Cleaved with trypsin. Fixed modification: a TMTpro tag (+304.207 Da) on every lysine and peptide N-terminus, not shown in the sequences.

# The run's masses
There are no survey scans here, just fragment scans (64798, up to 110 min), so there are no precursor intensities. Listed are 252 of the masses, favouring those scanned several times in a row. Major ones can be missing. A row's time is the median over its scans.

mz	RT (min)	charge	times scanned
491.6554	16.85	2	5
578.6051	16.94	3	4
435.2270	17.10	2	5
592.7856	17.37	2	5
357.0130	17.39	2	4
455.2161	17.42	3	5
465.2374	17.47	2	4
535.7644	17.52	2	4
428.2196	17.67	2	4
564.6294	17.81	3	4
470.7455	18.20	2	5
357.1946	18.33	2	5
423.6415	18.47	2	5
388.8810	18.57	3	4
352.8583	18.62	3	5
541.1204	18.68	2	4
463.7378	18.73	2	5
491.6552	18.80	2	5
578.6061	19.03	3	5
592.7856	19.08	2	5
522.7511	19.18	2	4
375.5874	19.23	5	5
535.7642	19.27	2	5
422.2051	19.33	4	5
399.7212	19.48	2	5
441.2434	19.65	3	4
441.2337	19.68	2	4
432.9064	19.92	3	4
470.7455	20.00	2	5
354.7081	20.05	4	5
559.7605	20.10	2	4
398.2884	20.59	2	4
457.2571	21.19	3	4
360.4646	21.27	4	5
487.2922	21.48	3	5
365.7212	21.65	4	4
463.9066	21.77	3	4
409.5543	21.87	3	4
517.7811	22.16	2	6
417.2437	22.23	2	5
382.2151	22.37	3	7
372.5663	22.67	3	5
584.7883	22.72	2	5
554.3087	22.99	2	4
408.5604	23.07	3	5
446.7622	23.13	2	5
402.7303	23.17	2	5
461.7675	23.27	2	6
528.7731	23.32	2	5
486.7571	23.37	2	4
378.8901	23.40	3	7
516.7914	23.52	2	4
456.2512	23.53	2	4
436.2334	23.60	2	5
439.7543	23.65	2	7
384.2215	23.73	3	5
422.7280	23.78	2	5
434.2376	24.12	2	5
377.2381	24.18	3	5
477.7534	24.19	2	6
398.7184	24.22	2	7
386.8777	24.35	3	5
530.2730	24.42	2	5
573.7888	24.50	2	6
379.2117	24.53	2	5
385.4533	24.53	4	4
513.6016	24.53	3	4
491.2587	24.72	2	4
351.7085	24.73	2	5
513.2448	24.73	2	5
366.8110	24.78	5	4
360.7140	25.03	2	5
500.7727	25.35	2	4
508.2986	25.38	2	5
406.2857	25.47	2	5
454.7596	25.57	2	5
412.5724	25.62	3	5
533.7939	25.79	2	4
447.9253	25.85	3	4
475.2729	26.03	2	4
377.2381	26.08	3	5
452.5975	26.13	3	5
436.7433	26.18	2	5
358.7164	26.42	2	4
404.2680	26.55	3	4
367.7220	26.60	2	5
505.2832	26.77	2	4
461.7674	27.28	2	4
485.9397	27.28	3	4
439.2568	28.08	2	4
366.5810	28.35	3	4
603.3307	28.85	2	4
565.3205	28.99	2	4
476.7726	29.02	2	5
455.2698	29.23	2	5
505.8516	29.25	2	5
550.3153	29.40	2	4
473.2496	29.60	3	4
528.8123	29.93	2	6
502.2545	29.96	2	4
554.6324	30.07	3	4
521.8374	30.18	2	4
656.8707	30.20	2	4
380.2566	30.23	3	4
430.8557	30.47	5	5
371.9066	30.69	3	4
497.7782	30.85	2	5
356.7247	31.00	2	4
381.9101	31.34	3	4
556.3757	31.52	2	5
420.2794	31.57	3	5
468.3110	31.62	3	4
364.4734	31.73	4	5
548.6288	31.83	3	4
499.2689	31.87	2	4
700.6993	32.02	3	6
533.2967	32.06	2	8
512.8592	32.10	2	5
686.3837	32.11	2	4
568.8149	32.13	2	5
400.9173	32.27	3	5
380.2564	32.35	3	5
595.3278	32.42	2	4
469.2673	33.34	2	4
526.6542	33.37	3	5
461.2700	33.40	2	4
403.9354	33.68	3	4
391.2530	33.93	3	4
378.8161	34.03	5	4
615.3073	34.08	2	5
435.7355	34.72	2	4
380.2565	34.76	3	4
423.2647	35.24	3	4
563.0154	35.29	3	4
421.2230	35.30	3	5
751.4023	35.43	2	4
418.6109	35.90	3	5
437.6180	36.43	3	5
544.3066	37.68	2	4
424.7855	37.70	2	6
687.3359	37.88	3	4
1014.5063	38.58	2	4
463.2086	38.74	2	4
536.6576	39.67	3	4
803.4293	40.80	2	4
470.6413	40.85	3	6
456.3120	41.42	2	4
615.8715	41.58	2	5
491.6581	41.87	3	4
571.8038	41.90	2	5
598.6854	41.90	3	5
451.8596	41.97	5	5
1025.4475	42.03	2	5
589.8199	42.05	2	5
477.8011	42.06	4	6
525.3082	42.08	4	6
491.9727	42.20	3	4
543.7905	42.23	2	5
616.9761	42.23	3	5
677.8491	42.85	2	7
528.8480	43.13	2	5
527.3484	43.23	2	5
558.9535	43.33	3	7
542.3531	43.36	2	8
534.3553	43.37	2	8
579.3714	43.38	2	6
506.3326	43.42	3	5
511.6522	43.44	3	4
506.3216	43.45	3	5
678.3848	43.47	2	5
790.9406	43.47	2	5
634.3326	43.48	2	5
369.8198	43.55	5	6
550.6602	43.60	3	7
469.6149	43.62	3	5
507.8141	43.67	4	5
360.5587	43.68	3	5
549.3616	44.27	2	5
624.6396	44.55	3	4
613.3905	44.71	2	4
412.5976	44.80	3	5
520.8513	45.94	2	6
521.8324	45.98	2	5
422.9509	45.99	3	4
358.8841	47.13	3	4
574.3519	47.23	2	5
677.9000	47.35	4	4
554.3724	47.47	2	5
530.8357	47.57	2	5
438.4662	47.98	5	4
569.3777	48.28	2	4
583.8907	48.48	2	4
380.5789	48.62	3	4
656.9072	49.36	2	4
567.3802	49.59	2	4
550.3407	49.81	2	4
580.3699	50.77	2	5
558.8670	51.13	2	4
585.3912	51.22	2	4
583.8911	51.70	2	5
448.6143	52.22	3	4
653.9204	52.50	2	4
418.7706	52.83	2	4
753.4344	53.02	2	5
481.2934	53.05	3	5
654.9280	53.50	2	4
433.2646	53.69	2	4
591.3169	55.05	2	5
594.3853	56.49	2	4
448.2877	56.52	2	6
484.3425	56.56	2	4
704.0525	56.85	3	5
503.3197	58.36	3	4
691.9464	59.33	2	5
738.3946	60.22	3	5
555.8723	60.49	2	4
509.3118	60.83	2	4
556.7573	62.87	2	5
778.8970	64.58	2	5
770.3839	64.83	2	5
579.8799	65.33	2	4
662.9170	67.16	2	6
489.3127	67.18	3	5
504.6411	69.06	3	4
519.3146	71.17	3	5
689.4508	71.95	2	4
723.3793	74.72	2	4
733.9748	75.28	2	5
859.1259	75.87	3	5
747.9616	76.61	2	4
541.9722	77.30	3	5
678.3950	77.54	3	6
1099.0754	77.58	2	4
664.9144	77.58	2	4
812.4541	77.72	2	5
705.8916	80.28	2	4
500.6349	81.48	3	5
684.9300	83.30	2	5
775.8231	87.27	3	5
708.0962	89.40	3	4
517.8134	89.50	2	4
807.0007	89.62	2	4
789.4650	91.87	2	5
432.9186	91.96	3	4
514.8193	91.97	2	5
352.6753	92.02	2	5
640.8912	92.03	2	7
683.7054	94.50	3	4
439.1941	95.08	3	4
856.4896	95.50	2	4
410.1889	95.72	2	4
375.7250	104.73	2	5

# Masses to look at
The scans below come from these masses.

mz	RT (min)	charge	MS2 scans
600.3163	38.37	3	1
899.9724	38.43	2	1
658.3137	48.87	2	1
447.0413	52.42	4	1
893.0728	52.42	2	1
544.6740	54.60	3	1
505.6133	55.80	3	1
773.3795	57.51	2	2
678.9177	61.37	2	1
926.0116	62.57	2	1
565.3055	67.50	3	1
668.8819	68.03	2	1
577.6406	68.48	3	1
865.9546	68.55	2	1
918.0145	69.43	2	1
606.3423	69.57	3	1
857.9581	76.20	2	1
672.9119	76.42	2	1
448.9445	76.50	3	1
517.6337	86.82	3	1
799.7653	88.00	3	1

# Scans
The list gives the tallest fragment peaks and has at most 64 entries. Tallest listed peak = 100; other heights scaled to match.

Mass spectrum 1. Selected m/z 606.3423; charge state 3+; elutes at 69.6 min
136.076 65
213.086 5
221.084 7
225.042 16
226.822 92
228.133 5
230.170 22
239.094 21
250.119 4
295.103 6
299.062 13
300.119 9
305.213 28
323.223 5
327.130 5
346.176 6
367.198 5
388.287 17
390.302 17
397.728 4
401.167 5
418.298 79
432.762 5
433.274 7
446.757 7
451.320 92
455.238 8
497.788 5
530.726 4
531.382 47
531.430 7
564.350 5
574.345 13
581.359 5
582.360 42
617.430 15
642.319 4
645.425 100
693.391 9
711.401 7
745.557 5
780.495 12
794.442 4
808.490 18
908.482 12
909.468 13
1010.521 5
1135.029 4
Putative peptide: ILNYTNT(-h2o)EMK [60%]; alternatively ILNYT(-h2o)NTEMK [25%]; alternatively something unlisted [15%]
Same sequence; the site is what is uncertain.
Assignments, taking the likeliest candidate: 451.32 [y1 +K]; 582.36 [y2 +M]; 711.40 [y3 +E]; 794.44 [y4 +T(-h2o)]; 397.73 [y4^2]; 908.48 [y5 +N]; 418.30 [b1 +I]; 531.38 [b2 +L]; 645.43 [b3 +N]; 808.49 [b4 +Y]; 564.35 [y2-H2O]; 693.39 [y3-H2O]; 390.30 [a1]; 617.43 [a3]; 780.50 [a4]; 213.09 [internal T(-h2o)E]; 228.13 [internal LN]; 327.13 [internal NT(-h2o)E]; 136.08 [Imm-Y]; 305.21 [tag ion]

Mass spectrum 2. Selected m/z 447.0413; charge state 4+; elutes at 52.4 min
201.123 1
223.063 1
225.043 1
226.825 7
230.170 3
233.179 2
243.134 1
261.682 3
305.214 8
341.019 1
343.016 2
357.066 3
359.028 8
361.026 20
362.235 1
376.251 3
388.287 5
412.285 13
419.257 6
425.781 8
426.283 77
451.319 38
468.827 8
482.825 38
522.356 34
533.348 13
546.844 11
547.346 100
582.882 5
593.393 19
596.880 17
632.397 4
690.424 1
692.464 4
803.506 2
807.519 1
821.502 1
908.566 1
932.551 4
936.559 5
Putative peptide: NKLEVAAK [99%]
Assignments: 451.32 [y1 +K]; 522.36 [y2 +A]; 261.68 [y2^2]; 593.39 [y3 +A]; 692.46 [y4 +V]; 821.50 [y5 +E]; 419.26 [b1 +N]; 426.28 [b2^2 +K]; 482.83 [b3^2 +L]; 547.35 [b4^2 +E]; 596.88 [b5^2 +V]; 632.40 [b6^2 +A]; 243.13 [internal LE]; 305.21 [tag ion]

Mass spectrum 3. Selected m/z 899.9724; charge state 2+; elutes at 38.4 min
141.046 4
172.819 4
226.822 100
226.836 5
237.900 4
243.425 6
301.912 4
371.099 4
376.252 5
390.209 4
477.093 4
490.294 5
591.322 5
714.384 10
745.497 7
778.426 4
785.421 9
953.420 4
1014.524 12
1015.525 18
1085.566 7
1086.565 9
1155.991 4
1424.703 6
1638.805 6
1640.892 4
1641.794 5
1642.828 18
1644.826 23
Putative peptide: ANSHAPEAVVEGASR [90%]
Assignments: 390.21 [y4]; 1014.52 [y10]; 1085.57 [y11 +A]; 376.25 [b1 +A]; 490.29 [b2 +N]; 714.38 [b4 +SH]; 785.42 [b5 +A]; 591.32 [b9^2]; 1086.57 [y11 isotope]

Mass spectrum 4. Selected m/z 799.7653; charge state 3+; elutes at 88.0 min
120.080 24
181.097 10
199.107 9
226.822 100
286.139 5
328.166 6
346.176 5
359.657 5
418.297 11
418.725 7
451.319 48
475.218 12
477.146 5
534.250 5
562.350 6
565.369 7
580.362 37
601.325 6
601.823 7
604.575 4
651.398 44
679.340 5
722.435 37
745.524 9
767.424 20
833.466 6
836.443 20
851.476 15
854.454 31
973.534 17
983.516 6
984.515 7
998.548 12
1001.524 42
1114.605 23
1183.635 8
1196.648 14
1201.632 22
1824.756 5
Putative peptide: LFSDSFISPTFEAAEK [99%]
Assignments: 451.32 [y1 +K]; 580.36 [y2 +E]; 651.40 [y3 +A]; 722.44 [y4 +A]; 851.48 [y5 +E]; 998.55 [y6 +F]; 1196.65 [y8 +PT]; 418.30 [b1 +L]; 565.37 [b2 +F]; 767.42 [b4 +SD]; 854.45 [b5 +S]; 1001.52 [b6 +F]; 1114.61 [b7 +I]; 1201.63 [b8 +S]; 562.35 [y2-H2O]; 833.47 [y5-H2O]; 836.44 [b5-H2O]; 983.52 [b6-H2O]; 1183.64 [b8-H2O]; 973.53 [a6]; 181.10 [internal PT-H2O]; 199.11 [internal PT]; 286.14 [internal SPT]; 328.17 [internal PTF-H2O]; 346.18 [internal PTF]; 475.22 [internal PTFE]; 120.08 [Imm-F]; 984.52 [b6-H2O isotope]

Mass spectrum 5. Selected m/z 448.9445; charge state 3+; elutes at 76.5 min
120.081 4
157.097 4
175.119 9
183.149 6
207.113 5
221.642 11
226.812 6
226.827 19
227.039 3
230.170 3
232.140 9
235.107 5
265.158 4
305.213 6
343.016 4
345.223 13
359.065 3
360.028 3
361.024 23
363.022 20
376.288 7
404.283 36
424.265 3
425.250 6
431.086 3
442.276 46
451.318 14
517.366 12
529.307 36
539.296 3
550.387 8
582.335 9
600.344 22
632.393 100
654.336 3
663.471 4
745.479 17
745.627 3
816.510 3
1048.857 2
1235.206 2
Putative peptide: VLDLASPIGR [99%]
Assignments: 175.12 [y1 +R]; 232.14 [y2 +G]; 345.22 [y3 +I]; 442.28 [y4 +P]; 221.64 [y4^2]; 529.31 [y5 +S]; 265.16 [y5^2]; 600.34 [y6 +A]; 404.28 [b1 +V]; 517.37 [b2 +L]; 632.39 [b3 +D]; 745.48 [b4 +L]; 816.51 [b5 +A]; 424.27 [y4-H2O]; 425.25 [y4-NH3]; 582.34 [y6-H2O]; 376.29 [a1]; 305.21 [tag ion]

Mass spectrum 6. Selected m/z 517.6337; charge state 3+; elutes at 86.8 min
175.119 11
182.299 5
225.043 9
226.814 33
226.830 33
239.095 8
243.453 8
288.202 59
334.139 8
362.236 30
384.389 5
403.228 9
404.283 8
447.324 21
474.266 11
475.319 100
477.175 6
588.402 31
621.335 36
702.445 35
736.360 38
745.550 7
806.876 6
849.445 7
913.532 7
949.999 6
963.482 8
Putative peptide: GLINLDFADIR [99%]
Assignments: 175.12 [y1 +R]; 288.20 [y2 +I]; 403.23 [y3 +D]; 474.27 [y4 +A]; 621.34 [y5 +F]; 736.36 [y6 +D]; 849.45 [y7 +L]; 963.48 [y8 +N]; 362.24 [b1 +G]; 475.32 [b2 +L]; 588.40 [b3 +I]; 702.45 [b4 +N]; 913.53 [b6-NH3]; 447.32 [a2]; 334.14 [internal DFA]

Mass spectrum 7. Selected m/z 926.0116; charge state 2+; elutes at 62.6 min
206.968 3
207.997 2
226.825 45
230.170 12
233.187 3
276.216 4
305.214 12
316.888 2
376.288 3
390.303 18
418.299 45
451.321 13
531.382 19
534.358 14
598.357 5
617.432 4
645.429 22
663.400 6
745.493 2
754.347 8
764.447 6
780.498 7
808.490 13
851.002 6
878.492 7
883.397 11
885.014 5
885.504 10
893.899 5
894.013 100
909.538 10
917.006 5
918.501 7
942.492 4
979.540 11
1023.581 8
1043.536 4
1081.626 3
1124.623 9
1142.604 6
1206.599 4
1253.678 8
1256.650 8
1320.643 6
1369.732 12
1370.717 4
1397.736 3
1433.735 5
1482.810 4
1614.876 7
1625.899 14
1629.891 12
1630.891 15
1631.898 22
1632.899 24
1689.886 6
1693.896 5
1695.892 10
Putative peptide: ILNYTNTEM(ox)K [99%]
Assignments: 451.32 [y1 +K]; 598.36 [y2 +M(ox)]; 942.49 [y5 +NTE]; 1043.54 [y6 +T]; 1206.60 [y7 +Y]; 1320.64 [y8 +N]; 1433.74 [y9 +L]; 418.30 [b1 +I]; 531.38 [b2 +L]; 645.43 [b3 +N]; 808.49 [b4 +Y]; 909.54 [b5 +T]; 1023.58 [b6 +N]; 1124.62 [b7 +T]; 1253.68 [b8 +E]; 534.36 [y2-CH4SO]; 663.40 [y3-CH4SO]; 764.45 [y4-CH4SO]; 878.49 [y5-CH4SO]; 979.54 [y6-CH4SO]; 1142.60 [y7-CH4SO]; 1256.65 [y8-CH4SO]; 1369.73 [y9-CH4SO]; 390.30 [a1]; 617.43 [a3]; 780.50 [a4]; 894.01 [prec-CH4SO^2]; 917.01 [prec-H2O^2]; 305.21 [tag ion]

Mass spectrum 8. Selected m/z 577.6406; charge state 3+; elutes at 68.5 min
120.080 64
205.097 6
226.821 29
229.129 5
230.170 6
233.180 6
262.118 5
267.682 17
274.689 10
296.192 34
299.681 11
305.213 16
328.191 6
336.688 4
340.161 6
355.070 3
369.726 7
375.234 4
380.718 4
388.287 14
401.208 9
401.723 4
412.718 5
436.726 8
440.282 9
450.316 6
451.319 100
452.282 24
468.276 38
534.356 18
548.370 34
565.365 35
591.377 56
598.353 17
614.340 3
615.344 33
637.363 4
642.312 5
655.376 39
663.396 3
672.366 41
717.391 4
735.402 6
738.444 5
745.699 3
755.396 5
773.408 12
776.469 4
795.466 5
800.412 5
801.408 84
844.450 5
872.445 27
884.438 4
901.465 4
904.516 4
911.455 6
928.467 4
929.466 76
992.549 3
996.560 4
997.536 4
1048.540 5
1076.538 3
Putative peptide: YFGEAGFGM(ox)K [99%]
Assignments: 451.32 [y1 +K]; 598.35 [y2 +M(ox)]; 299.68 [y2^2]; 655.38 [y3 +G]; 328.19 [y3^2]; 401.72 [y4^2 +F]; 468.28 [b1 +Y]; 615.34 [b2 +F]; 672.37 [b3 +G]; 801.41 [b4 +E]; 872.45 [b5 +A]; 929.47 [b6 +G]; 1076.54 [b7 +F]; 534.36 [y2-CH4SO]; 267.68 [y2-CH4SO^2]; 591.38 [y3-CH4SO]; 637.36 [y3-H2O]; 296.19 [y3-CH4SO^2]; 738.44 [y4-CH4SO]; 369.73 [y4-CH4SO^2]; 795.47 [y5-CH4SO]; 911.46 [b6-H2O]; 440.28 [a1]; 773.41 [a4]; 844.45 [a5]; 901.47 [a6]; 1048.54 [a7]; 205.10 [internal FG]; 262.12 [internal GFG]; 120.08 [Imm-F]; 305.21 [tag ion]

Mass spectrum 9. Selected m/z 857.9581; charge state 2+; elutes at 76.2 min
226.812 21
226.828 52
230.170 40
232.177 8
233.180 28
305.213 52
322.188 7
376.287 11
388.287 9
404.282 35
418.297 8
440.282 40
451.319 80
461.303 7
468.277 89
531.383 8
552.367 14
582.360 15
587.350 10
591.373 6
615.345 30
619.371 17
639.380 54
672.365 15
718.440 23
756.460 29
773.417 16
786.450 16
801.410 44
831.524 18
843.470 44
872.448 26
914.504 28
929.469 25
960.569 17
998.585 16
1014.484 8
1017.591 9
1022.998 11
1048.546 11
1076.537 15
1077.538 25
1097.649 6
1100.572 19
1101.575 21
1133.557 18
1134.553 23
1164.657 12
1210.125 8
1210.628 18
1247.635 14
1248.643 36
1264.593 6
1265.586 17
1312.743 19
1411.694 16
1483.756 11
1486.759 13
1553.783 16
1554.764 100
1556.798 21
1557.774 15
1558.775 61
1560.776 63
Relative to scan 8, this peptide measures about 16.00 Da lighter. Recurring here: scan 8's b1, b2, b3, b4, b5, b6, b7 and y1. Shifted by that mass: scan 8's y2 to 582.36, y3 to 639.38.
Putative peptide: YFGEAGFGMK [99%]
Assignments: 451.32 [y1 +K]; 582.36 [y2 +M]; 639.38 [y3 +G]; 786.45 [y4 +F]; 843.47 [y5 +G]; 914.50 [y6 +A]; 1100.57 [y8 +GE]; 1247.64 [y9 +F]; 468.28 [b1 +Y]; 615.35 [b2 +F]; 672.37 [b3 +G]; 801.41 [b4 +E]; 872.45 [b5 +A]; 929.47 [b6 +G]; 1076.54 [b7 +F]; 1133.56 [b8 +G]; 1264.59 [b9 +M]; 440.28 [a1]; 587.35 [a2]; 773.42 [a4]; 1048.55 [a7]; 305.21 [tag ion]; 1101.58 [y8 isotope]; 1134.55 [b8 isotope]
Apparently also in the isolation window: VGGTVLEGFTK, charge 2, m/z 858.51; its peaks: 461.30 [b2]; 552.37 [y2]; 619.37 [b4]; 718.44 [b5]; 756.46 [y4]; 831.52 [b6]; 960.57 [b7]; 998.59 [y6]; 1017.59 [b8]; 1097.65 [y7]; 1164.66 [b9]; 1312.74 [y10]

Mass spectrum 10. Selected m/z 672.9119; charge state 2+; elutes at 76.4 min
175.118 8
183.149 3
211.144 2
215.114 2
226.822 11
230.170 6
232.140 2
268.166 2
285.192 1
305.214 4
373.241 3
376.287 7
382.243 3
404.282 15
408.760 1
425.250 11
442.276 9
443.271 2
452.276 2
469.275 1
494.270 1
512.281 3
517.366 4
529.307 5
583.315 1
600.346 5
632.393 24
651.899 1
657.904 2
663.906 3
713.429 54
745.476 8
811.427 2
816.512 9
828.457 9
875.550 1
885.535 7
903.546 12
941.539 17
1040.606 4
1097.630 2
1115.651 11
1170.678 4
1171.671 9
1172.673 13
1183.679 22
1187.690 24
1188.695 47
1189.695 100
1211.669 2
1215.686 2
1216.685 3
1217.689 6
Same neutral mass as scan 5, in a different charge state and at about the same time. Recurring here: scan 5's b3, b4, b5, y1, y2, y4, y5 and y6.
Putative peptide: VLDLASPIGR [99%]
Assignments: 175.12 [y1 +R]; 232.14 [y2 +G]; 442.28 [y4 +PI]; 529.31 [y5 +S]; 600.35 [y6 +A]; 713.43 [y7 +L]; 828.46 [y8 +D]; 941.54 [y9 +L]; 404.28 [b1 +V]; 517.37 [b2 +L]; 632.39 [b3 +D]; 745.48 [b4 +L]; 816.51 [b5 +A]; 903.55 [b6 +S]; 215.11 [y2-NH3]; 425.25 [y4-NH3]; 512.28 [y5-NH3]; 583.32 [y6-NH3]; 811.43 [y8-NH3]; 885.54 [b6-H2O]; 376.29 [a1]; 875.55 [a6]; 663.91 [prec-H2O^2]; 183.15 [internal PI-CO]; 211.14 [internal PI]; 268.17 [internal PIG]; 305.21 [tag ion]

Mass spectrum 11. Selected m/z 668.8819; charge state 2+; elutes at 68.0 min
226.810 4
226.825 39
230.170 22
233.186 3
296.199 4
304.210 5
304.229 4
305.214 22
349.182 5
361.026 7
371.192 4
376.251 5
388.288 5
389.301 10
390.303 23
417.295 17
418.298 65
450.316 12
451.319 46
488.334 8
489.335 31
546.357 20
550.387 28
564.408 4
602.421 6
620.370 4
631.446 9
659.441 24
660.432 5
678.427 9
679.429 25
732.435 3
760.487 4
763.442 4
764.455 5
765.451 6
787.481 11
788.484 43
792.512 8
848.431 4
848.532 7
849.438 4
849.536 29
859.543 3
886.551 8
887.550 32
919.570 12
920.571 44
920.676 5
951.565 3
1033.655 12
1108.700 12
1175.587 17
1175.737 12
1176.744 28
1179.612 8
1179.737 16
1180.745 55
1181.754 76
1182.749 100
Putative peptide: AILWAESSR [35%]; alternatively something unlisted [65%]
Assignments: 349.18 [y3 +SSR]; 848.43 [y7]; 376.25 [b1 +A]; 489.34 [b2 +I]; 602.42 [b3 +L]; 788.48 [b4 +W]; 859.54 [b5 +A]; 305.21 [tag ion]
Apparently also in the isolation window: IAGLEVK, charge 2, m/z 669.43; its peaks: 451.32 [y1]; 546.36 [b3]; 550.39 [y2]; 659.44 [b4]; 679.43 [y3]; 792.51 [y4]; 849.54 [y5]; 887.55 [b6]; 920.57 [y6]

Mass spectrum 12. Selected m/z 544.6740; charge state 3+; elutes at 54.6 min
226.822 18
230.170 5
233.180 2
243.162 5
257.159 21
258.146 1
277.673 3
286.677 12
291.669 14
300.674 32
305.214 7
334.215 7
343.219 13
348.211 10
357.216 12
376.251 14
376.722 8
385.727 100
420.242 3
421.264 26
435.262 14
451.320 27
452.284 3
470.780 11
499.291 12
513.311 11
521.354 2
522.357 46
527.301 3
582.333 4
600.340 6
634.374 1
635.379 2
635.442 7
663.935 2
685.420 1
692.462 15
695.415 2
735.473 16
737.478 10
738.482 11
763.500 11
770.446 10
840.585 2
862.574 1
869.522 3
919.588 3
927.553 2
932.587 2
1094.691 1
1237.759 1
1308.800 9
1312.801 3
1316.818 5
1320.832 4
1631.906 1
Putative peptide: AHSLGVAGIAK [99%]
Assignments: 451.32 [y1 +K]; 522.36 [y2 +A]; 635.44 [y3 +I]; 692.46 [y4 +G]; 763.50 [y5 +A]; 862.57 [y6 +V]; 919.59 [y7 +G]; 376.25 [b1 +A]; 513.31 [b2 +H]; 257.16 [b2^2]; 600.34 [b3 +S]; 300.67 [b3^2]; 357.22 [b4^2 +L]; 770.45 [b5 +G]; 385.73 [b5^2]; 869.52 [b6 +V]; 435.26 [b6^2]; 470.78 [b7^2 +A]; 499.29 [b8^2 +G]; 582.33 [b3-H2O]; 291.67 [b3-H2O^2]; 695.42 [b4-H2O]; 348.21 [b4-H2O^2]; 376.72 [b5-H2O^2]; 258.15 [internal SLG]; 305.21 [tag ion]

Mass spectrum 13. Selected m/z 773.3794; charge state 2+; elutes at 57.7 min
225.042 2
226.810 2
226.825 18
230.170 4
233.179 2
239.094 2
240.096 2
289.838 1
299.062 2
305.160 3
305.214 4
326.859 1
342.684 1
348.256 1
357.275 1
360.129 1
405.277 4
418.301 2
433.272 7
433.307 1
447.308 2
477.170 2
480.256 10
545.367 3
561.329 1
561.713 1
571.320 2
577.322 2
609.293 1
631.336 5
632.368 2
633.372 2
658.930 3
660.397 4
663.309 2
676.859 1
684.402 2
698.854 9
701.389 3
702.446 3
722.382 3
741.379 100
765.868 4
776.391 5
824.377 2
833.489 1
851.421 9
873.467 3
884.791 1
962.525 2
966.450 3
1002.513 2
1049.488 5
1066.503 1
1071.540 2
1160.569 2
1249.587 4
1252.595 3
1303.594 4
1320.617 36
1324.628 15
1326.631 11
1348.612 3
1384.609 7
Putative peptide: QM(ox)DELESAFR [90%]
Assignments: 480.26 [y4]; 609.29 [y5 +E]; 722.38 [y6 +L]; 851.42 [y7 +E]; 966.45 [y8 +D]; 433.27 [b1 +Q]; 824.38 [b4 +M(ox)DE]; 1066.50 [b6 +LE]; 305.16 [y2-NH3]; 1049.49 [y9-CH4SO]; 631.34 [b3-CH4SO]; 873.47 [b5-CH4SO]; 1160.57 [b8-CH4SO]; 405.28 [a1]; 741.38 [prec-CH4SO^2]; 305.21 [tag ion]

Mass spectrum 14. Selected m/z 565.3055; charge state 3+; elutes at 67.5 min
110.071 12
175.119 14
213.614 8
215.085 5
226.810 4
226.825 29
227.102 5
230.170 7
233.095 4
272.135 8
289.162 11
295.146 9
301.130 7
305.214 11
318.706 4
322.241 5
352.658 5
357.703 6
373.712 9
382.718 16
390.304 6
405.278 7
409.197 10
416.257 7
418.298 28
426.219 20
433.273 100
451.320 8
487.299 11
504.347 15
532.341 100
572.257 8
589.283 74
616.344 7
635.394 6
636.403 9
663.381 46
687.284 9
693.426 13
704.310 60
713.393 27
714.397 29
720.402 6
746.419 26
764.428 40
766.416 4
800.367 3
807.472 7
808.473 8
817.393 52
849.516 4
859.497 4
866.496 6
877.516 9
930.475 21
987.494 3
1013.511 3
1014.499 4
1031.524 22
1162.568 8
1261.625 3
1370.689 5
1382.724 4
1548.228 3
Putative peptide: QVMTLLDYHNR [99%]
Assignments: 175.12 [y1 +R]; 289.16 [y2 +N]; 426.22 [y3 +H]; 213.61 [y3^2]; 589.28 [y4 +Y]; 295.15 [y4^2]; 704.31 [y5 +D]; 352.66 [y5^2]; 817.39 [y6 +L]; 409.20 [y6^2]; 930.48 [y7 +L]; 1031.52 [y8 +T]; 1162.57 [y9 +M]; 1261.63 [y10 +V]; 433.27 [b1 +Q]; 532.34 [b2 +V]; 663.38 [b3 +M]; 764.43 [b4 +T]; 877.52 [b5 +L]; 272.14 [y2-NH3]; 572.26 [y4-NH3]; 687.28 [y5-NH3]; 800.37 [y6-NH3]; 1013.51 [y8-H2O]; 1014.50 [y8-NH3]; 746.42 [b4-H2O]; 859.50 [b5-H2O]; 405.28 [a1]; 504.35 [a2]; 849.52 [a5]; 215.09 [internal MT-H2O]; 233.10 [internal MT]; 301.13 [internal YH]; 110.07 [Imm-H]; 305.21 [tag ion]
Apparently also in the isolation window: LFAGNATPELAQR, charge 3, m/z 564.65; its peaks: 487.30 [y4]; 616.34 [y5]; 636.40 [b3]; 693.43 [b4]; 713.39 [y6]; 807.47 [b5]

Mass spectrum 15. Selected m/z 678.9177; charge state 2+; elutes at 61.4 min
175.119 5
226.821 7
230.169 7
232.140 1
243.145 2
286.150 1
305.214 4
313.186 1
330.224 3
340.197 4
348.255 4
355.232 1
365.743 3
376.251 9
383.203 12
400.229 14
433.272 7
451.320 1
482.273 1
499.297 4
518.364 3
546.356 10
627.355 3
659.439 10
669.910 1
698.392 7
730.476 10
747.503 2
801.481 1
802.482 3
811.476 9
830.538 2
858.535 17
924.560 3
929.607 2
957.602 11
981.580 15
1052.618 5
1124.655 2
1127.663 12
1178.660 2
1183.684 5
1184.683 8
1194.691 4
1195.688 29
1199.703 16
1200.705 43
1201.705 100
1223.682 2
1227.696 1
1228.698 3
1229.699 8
Putative peptide: AGILAQVPAGR [99%]
Assignments: 175.12 [y1 +R]; 232.14 [y2 +G]; 400.23 [y4 +PA]; 499.30 [y5 +V]; 627.36 [y6 +Q]; 698.39 [y7 +A]; 811.48 [y8 +L]; 924.56 [y9 +I]; 981.58 [y10 +G]; 376.25 [b1 +A]; 433.27 [b2 +G]; 546.36 [b3 +I]; 659.44 [b4 +L]; 730.48 [b5 +A]; 858.54 [b6 +Q]; 957.60 [b7 +V]; 286.15 [y3-NH3]; 383.20 [y4-NH3]; 482.27 [y5-NH3]; 348.26 [a1]; 518.36 [a3]; 830.54 [a6]; 929.61 [a7]; 669.91 [prec-H2O^2]; 313.19 [internal LAQ]; 355.23 [internal GILA]; 305.21 [tag ion]

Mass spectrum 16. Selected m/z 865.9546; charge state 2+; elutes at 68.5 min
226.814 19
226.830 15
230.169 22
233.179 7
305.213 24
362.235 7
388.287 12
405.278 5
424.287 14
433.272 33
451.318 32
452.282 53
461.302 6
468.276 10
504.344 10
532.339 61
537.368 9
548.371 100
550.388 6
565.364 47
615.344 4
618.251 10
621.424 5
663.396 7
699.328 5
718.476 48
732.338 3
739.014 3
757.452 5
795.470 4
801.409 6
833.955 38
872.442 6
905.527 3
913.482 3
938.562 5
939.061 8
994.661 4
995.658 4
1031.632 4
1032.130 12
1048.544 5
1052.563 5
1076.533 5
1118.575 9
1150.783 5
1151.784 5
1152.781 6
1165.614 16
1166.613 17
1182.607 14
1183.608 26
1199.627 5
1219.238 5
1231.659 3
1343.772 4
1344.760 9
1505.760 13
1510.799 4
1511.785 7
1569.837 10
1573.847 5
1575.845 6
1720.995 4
The same neutral mass as scan 8, in a different charge state and at about the same time. The peaks in common include that scan's b1, b2, b4, b5, b7 and y1.
Putative peptide: YFGEAGFGM(ox)K [90%]
Assignments: 451.32 [y1 +K]; 468.28 [b1 +Y]; 615.34 [b2 +F]; 801.41 [b4 +GE]; 872.44 [b5 +A]; 1076.53 [b7 +GF]; 795.47 [y5-CH4SO]; 913.48 [y6-NH3]; 1052.56 [y8-CH4SO]; 1199.63 [y9-CH4SO]; 1048.54 [a7]; 833.96 [prec-CH4SO^2]; 305.21 [tag ion]

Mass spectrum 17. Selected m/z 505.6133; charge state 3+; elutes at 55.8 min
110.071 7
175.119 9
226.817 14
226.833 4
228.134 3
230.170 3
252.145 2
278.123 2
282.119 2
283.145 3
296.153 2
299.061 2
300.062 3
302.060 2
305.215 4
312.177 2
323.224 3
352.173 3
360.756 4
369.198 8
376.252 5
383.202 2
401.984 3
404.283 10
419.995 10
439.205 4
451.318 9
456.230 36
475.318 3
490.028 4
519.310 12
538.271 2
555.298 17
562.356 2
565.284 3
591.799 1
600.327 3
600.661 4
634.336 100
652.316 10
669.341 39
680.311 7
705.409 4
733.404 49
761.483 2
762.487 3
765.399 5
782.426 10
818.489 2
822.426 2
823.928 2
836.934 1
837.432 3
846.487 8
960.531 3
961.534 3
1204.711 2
Putative peptide: VDDVINVSGHR [50%]; alternatively VDDVLNVSGHR [50%]
I/L variants: identical fragment masses.
Assignments, taking the likeliest candidate: 175.12 [y1 +R]; 312.18 [y2 +H]; 369.20 [y3 +G]; 456.23 [y4 +S]; 555.30 [y5 +V]; 669.34 [y6 +N]; 782.43 [y7 +I]; 404.28 [b1 +V]; 519.31 [b2 +D]; 634.34 [b3 +D]; 733.40 [b4 +V]; 846.49 [b5 +I]; 960.53 [b6 +N]; 352.17 [y3-NH3]; 439.21 [y4-NH3]; 538.27 [y5-NH3]; 652.32 [y6-NH3]; 765.40 [y7-NH3]; 383.20 [y7-NH3^2]; 705.41 [a4]; 818.49 [a5]; 228.13 [internal IN]; 282.12 [internal SGH]; 110.07 [Imm-H]; 305.22 [tag ion]; 961.53 [b6 isotope]

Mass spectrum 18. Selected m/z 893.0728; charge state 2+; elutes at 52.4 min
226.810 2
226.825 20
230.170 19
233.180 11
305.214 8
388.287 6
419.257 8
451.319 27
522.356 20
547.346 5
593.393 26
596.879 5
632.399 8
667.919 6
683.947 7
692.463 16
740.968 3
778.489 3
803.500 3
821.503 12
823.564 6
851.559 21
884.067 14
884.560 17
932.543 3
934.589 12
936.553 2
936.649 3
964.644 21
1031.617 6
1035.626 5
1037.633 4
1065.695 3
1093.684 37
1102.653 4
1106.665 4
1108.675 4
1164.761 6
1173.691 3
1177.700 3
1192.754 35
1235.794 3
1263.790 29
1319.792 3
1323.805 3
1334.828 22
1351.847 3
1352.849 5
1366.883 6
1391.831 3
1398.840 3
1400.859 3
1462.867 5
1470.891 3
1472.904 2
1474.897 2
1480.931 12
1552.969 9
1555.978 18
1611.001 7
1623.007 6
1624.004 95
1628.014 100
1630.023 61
Same neutral mass as scan 2, in a different charge state and at about the same time. Shared peaks include scan 2's b4^2, b5^2, b6^2, y1, y2, y3, y4 and y5.
Putative peptide: NKLEVAAK [99%]
Assignments: 451.32 [y1 +K]; 522.36 [y2 +A]; 593.39 [y3 +A]; 692.46 [y4 +V]; 821.50 [y5 +E]; 934.59 [y6 +L]; 1366.88 [y7 +K]; 683.95 [y7^2]; 419.26 [b1 +N]; 851.56 [b2 +K]; 964.64 [b3 +L]; 1093.68 [b4 +E]; 547.35 [b4^2]; 1192.75 [b5 +V]; 596.88 [b5^2]; 1263.79 [b6 +A]; 632.40 [b6^2]; 1334.83 [b7 +A]; 667.92 [b7^2]; 803.50 [y5-H2O]; 823.56 [a2]; 936.65 [a3]; 1065.70 [a4]; 1164.76 [a5]; 1235.79 [a6]; 884.07 [prec-H2O^2]; 884.56 [prec-NH3^2]; 305.21 [tag ion]

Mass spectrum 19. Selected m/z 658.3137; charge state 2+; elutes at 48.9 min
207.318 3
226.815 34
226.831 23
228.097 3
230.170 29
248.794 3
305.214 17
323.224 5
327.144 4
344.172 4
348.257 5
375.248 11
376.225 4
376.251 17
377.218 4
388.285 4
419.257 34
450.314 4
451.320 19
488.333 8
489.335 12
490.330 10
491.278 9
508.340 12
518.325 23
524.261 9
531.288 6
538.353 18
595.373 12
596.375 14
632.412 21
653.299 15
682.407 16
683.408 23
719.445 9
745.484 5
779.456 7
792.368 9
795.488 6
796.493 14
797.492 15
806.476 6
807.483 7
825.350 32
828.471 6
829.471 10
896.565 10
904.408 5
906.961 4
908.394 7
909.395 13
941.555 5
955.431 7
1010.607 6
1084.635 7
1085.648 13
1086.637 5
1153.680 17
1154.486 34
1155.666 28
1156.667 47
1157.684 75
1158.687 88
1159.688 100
Putative peptide: ADGDEYWR [75%]; alternatively something unlisted [25%]
Assignments: 524.26 [y3 +YWR]; 653.30 [y4 +E]; 825.35 [y6 +GD]; 376.25 [b1 +A]; 491.28 [b2 +D]; 792.37 [b5 +GDE]; 955.43 [b6 +Y]; 344.17 [y2-NH3]; 348.26 [a1]; 305.21 [tag ion]

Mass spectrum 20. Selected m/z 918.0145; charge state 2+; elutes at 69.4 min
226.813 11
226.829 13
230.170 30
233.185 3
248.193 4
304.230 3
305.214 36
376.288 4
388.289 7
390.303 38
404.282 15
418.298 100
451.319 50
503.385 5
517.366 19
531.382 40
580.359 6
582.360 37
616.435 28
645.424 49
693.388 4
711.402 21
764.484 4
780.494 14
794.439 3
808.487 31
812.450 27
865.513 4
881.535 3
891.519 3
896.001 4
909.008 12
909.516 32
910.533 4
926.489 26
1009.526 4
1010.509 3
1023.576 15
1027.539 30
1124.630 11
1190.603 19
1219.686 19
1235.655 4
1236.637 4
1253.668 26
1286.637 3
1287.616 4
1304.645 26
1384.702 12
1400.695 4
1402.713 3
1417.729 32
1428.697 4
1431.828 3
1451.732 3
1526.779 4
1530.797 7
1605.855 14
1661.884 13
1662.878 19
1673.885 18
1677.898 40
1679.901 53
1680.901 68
Relative to scan 7, the neutral mass is about 15.99 Da lighter. Recurring here: scan 7's b1, b2, b3, b4, b6, b7, b8 and y1. Shifted by that mass: scan 7's y2 to 582.36, y5 to 926.49, y6 to 1027.54, y7 to 1190.60, y8 to 1304.65.
Putative peptide: ILNYTNTEMK [99%]
Assignments: 451.32 [y1 +K]; 582.36 [y2 +M]; 711.40 [y3 +E]; 812.45 [y4 +T]; 926.49 [y5 +N]; 1027.54 [y6 +T]; 1190.60 [y7 +Y]; 1304.65 [y8 +N]; 1417.73 [y9 +L]; 418.30 [b1 +I]; 531.38 [b2 +L]; 645.42 [b3 +N]; 808.49 [b4 +Y]; 1023.58 [b6 +TN]; 1124.63 [b7 +T]; 1253.67 [b8 +E]; 1384.70 [b9 +M]; 693.39 [y3-H2O]; 794.44 [y4-H2O]; 1009.53 [y6-H2O]; 1010.51 [y6-NH3]; 1286.64 [y8-H2O]; 1287.62 [y8-NH3]; 1400.70 [y9-NH3]; 891.52 [b5-H2O]; 1235.66 [b8-H2O]; 1236.64 [b8-NH3]; 390.30 [a1]; 503.39 [a2]; 780.49 [a4]; 909.01 [prec-H2O^2]; 305.21 [tag ion]

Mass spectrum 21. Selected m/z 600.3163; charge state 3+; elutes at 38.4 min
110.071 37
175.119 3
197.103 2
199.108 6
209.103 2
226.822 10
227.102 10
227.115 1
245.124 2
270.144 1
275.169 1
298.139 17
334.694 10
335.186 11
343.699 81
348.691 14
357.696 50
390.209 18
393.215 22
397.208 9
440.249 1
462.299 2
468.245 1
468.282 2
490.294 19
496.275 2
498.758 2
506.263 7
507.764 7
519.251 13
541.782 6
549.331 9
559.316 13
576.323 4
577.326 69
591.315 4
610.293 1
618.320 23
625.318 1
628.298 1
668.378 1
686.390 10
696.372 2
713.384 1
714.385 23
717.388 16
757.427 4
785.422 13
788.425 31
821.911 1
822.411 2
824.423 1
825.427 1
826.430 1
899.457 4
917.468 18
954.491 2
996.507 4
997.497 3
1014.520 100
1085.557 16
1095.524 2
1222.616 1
Same neutral mass as scan 3, in a different charge state and at about the same time. Recurring here: that scan's b2, b4, b5, b9^2, y4, y10 and y11.
Putative peptide: ANSHAPEAVVEGASR [99%]
Assignments: 175.12 [y1 +R]; 390.21 [y4 +GAS]; 519.25 [y5 +E]; 618.32 [y6 +V]; 717.39 [y7 +V]; 788.43 [y8 +A]; 917.47 [y9 +E]; 1014.52 [y10 +P]; 507.76 [y10^2]; 1085.56 [y11 +A]; 1222.62 [y12 +H]; 490.29 [b2 +AN]; 577.33 [b3 +S]; 714.39 [b4 +H]; 357.70 [b4^2]; 785.42 [b5 +A]; 393.22 [b5^2]; 506.26 [b7^2 +PE]; 541.78 [b8^2 +A]; 591.32 [b9^2 +V]; 245.12 [y2-NH3]; 899.46 [y9-H2O]; 996.51 [y10-H2O]; 997.50 [y10-NH3]; 498.76 [y10-H2O^2]; 559.32 [b3-H2O]; 696.37 [b4-H2O]; 348.69 [b4-H2O^2]; 462.30 [a2]; 549.33 [a3]; 686.39 [a4]; 757.43 [a5]; 199.11 [internal PE-CO]; 209.10 [internal HA]; 227.10 [internal PE]; 298.14 [internal APE]; 397.21 [internal PEAV]; 496.28 [internal PEAVV]; 625.32 [internal PEAVVE]; 110.07 [Imm-H]

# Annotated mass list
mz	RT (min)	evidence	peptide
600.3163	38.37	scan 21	ANSHAPEAVVEGASR
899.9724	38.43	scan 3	ANSHAPEAVVEGASR
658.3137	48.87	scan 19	ADGDEYWR (uncertain)
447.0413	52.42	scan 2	NKLEVAAK
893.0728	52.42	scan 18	NKLEVAAK
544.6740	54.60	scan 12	AHSLGVAGIAK
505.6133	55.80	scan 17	VDDVINVSGHR (I or L uncertain)
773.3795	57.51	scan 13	QM(ox)DELESAFR
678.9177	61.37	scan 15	AGILAQVPAGR
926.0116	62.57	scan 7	ILNYTNTEM(ox)K
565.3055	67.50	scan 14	QVMTLLDYHNR
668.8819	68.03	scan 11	AILWAESSR (only a guess)
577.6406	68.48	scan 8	YFGEAGFGM(ox)K
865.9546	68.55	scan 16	YFGEAGFGM(ox)K
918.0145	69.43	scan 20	ILNYTNTEMK
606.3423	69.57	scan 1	ILNYTNT(-h2o)EMK (site uncertain)
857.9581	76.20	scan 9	YFGEAGFGMK
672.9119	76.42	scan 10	VLDLASPIGR
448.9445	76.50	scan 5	VLDLASPIGR
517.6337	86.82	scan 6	GLINLDFADIR
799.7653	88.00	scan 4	LFSDSFISPTFEAAEK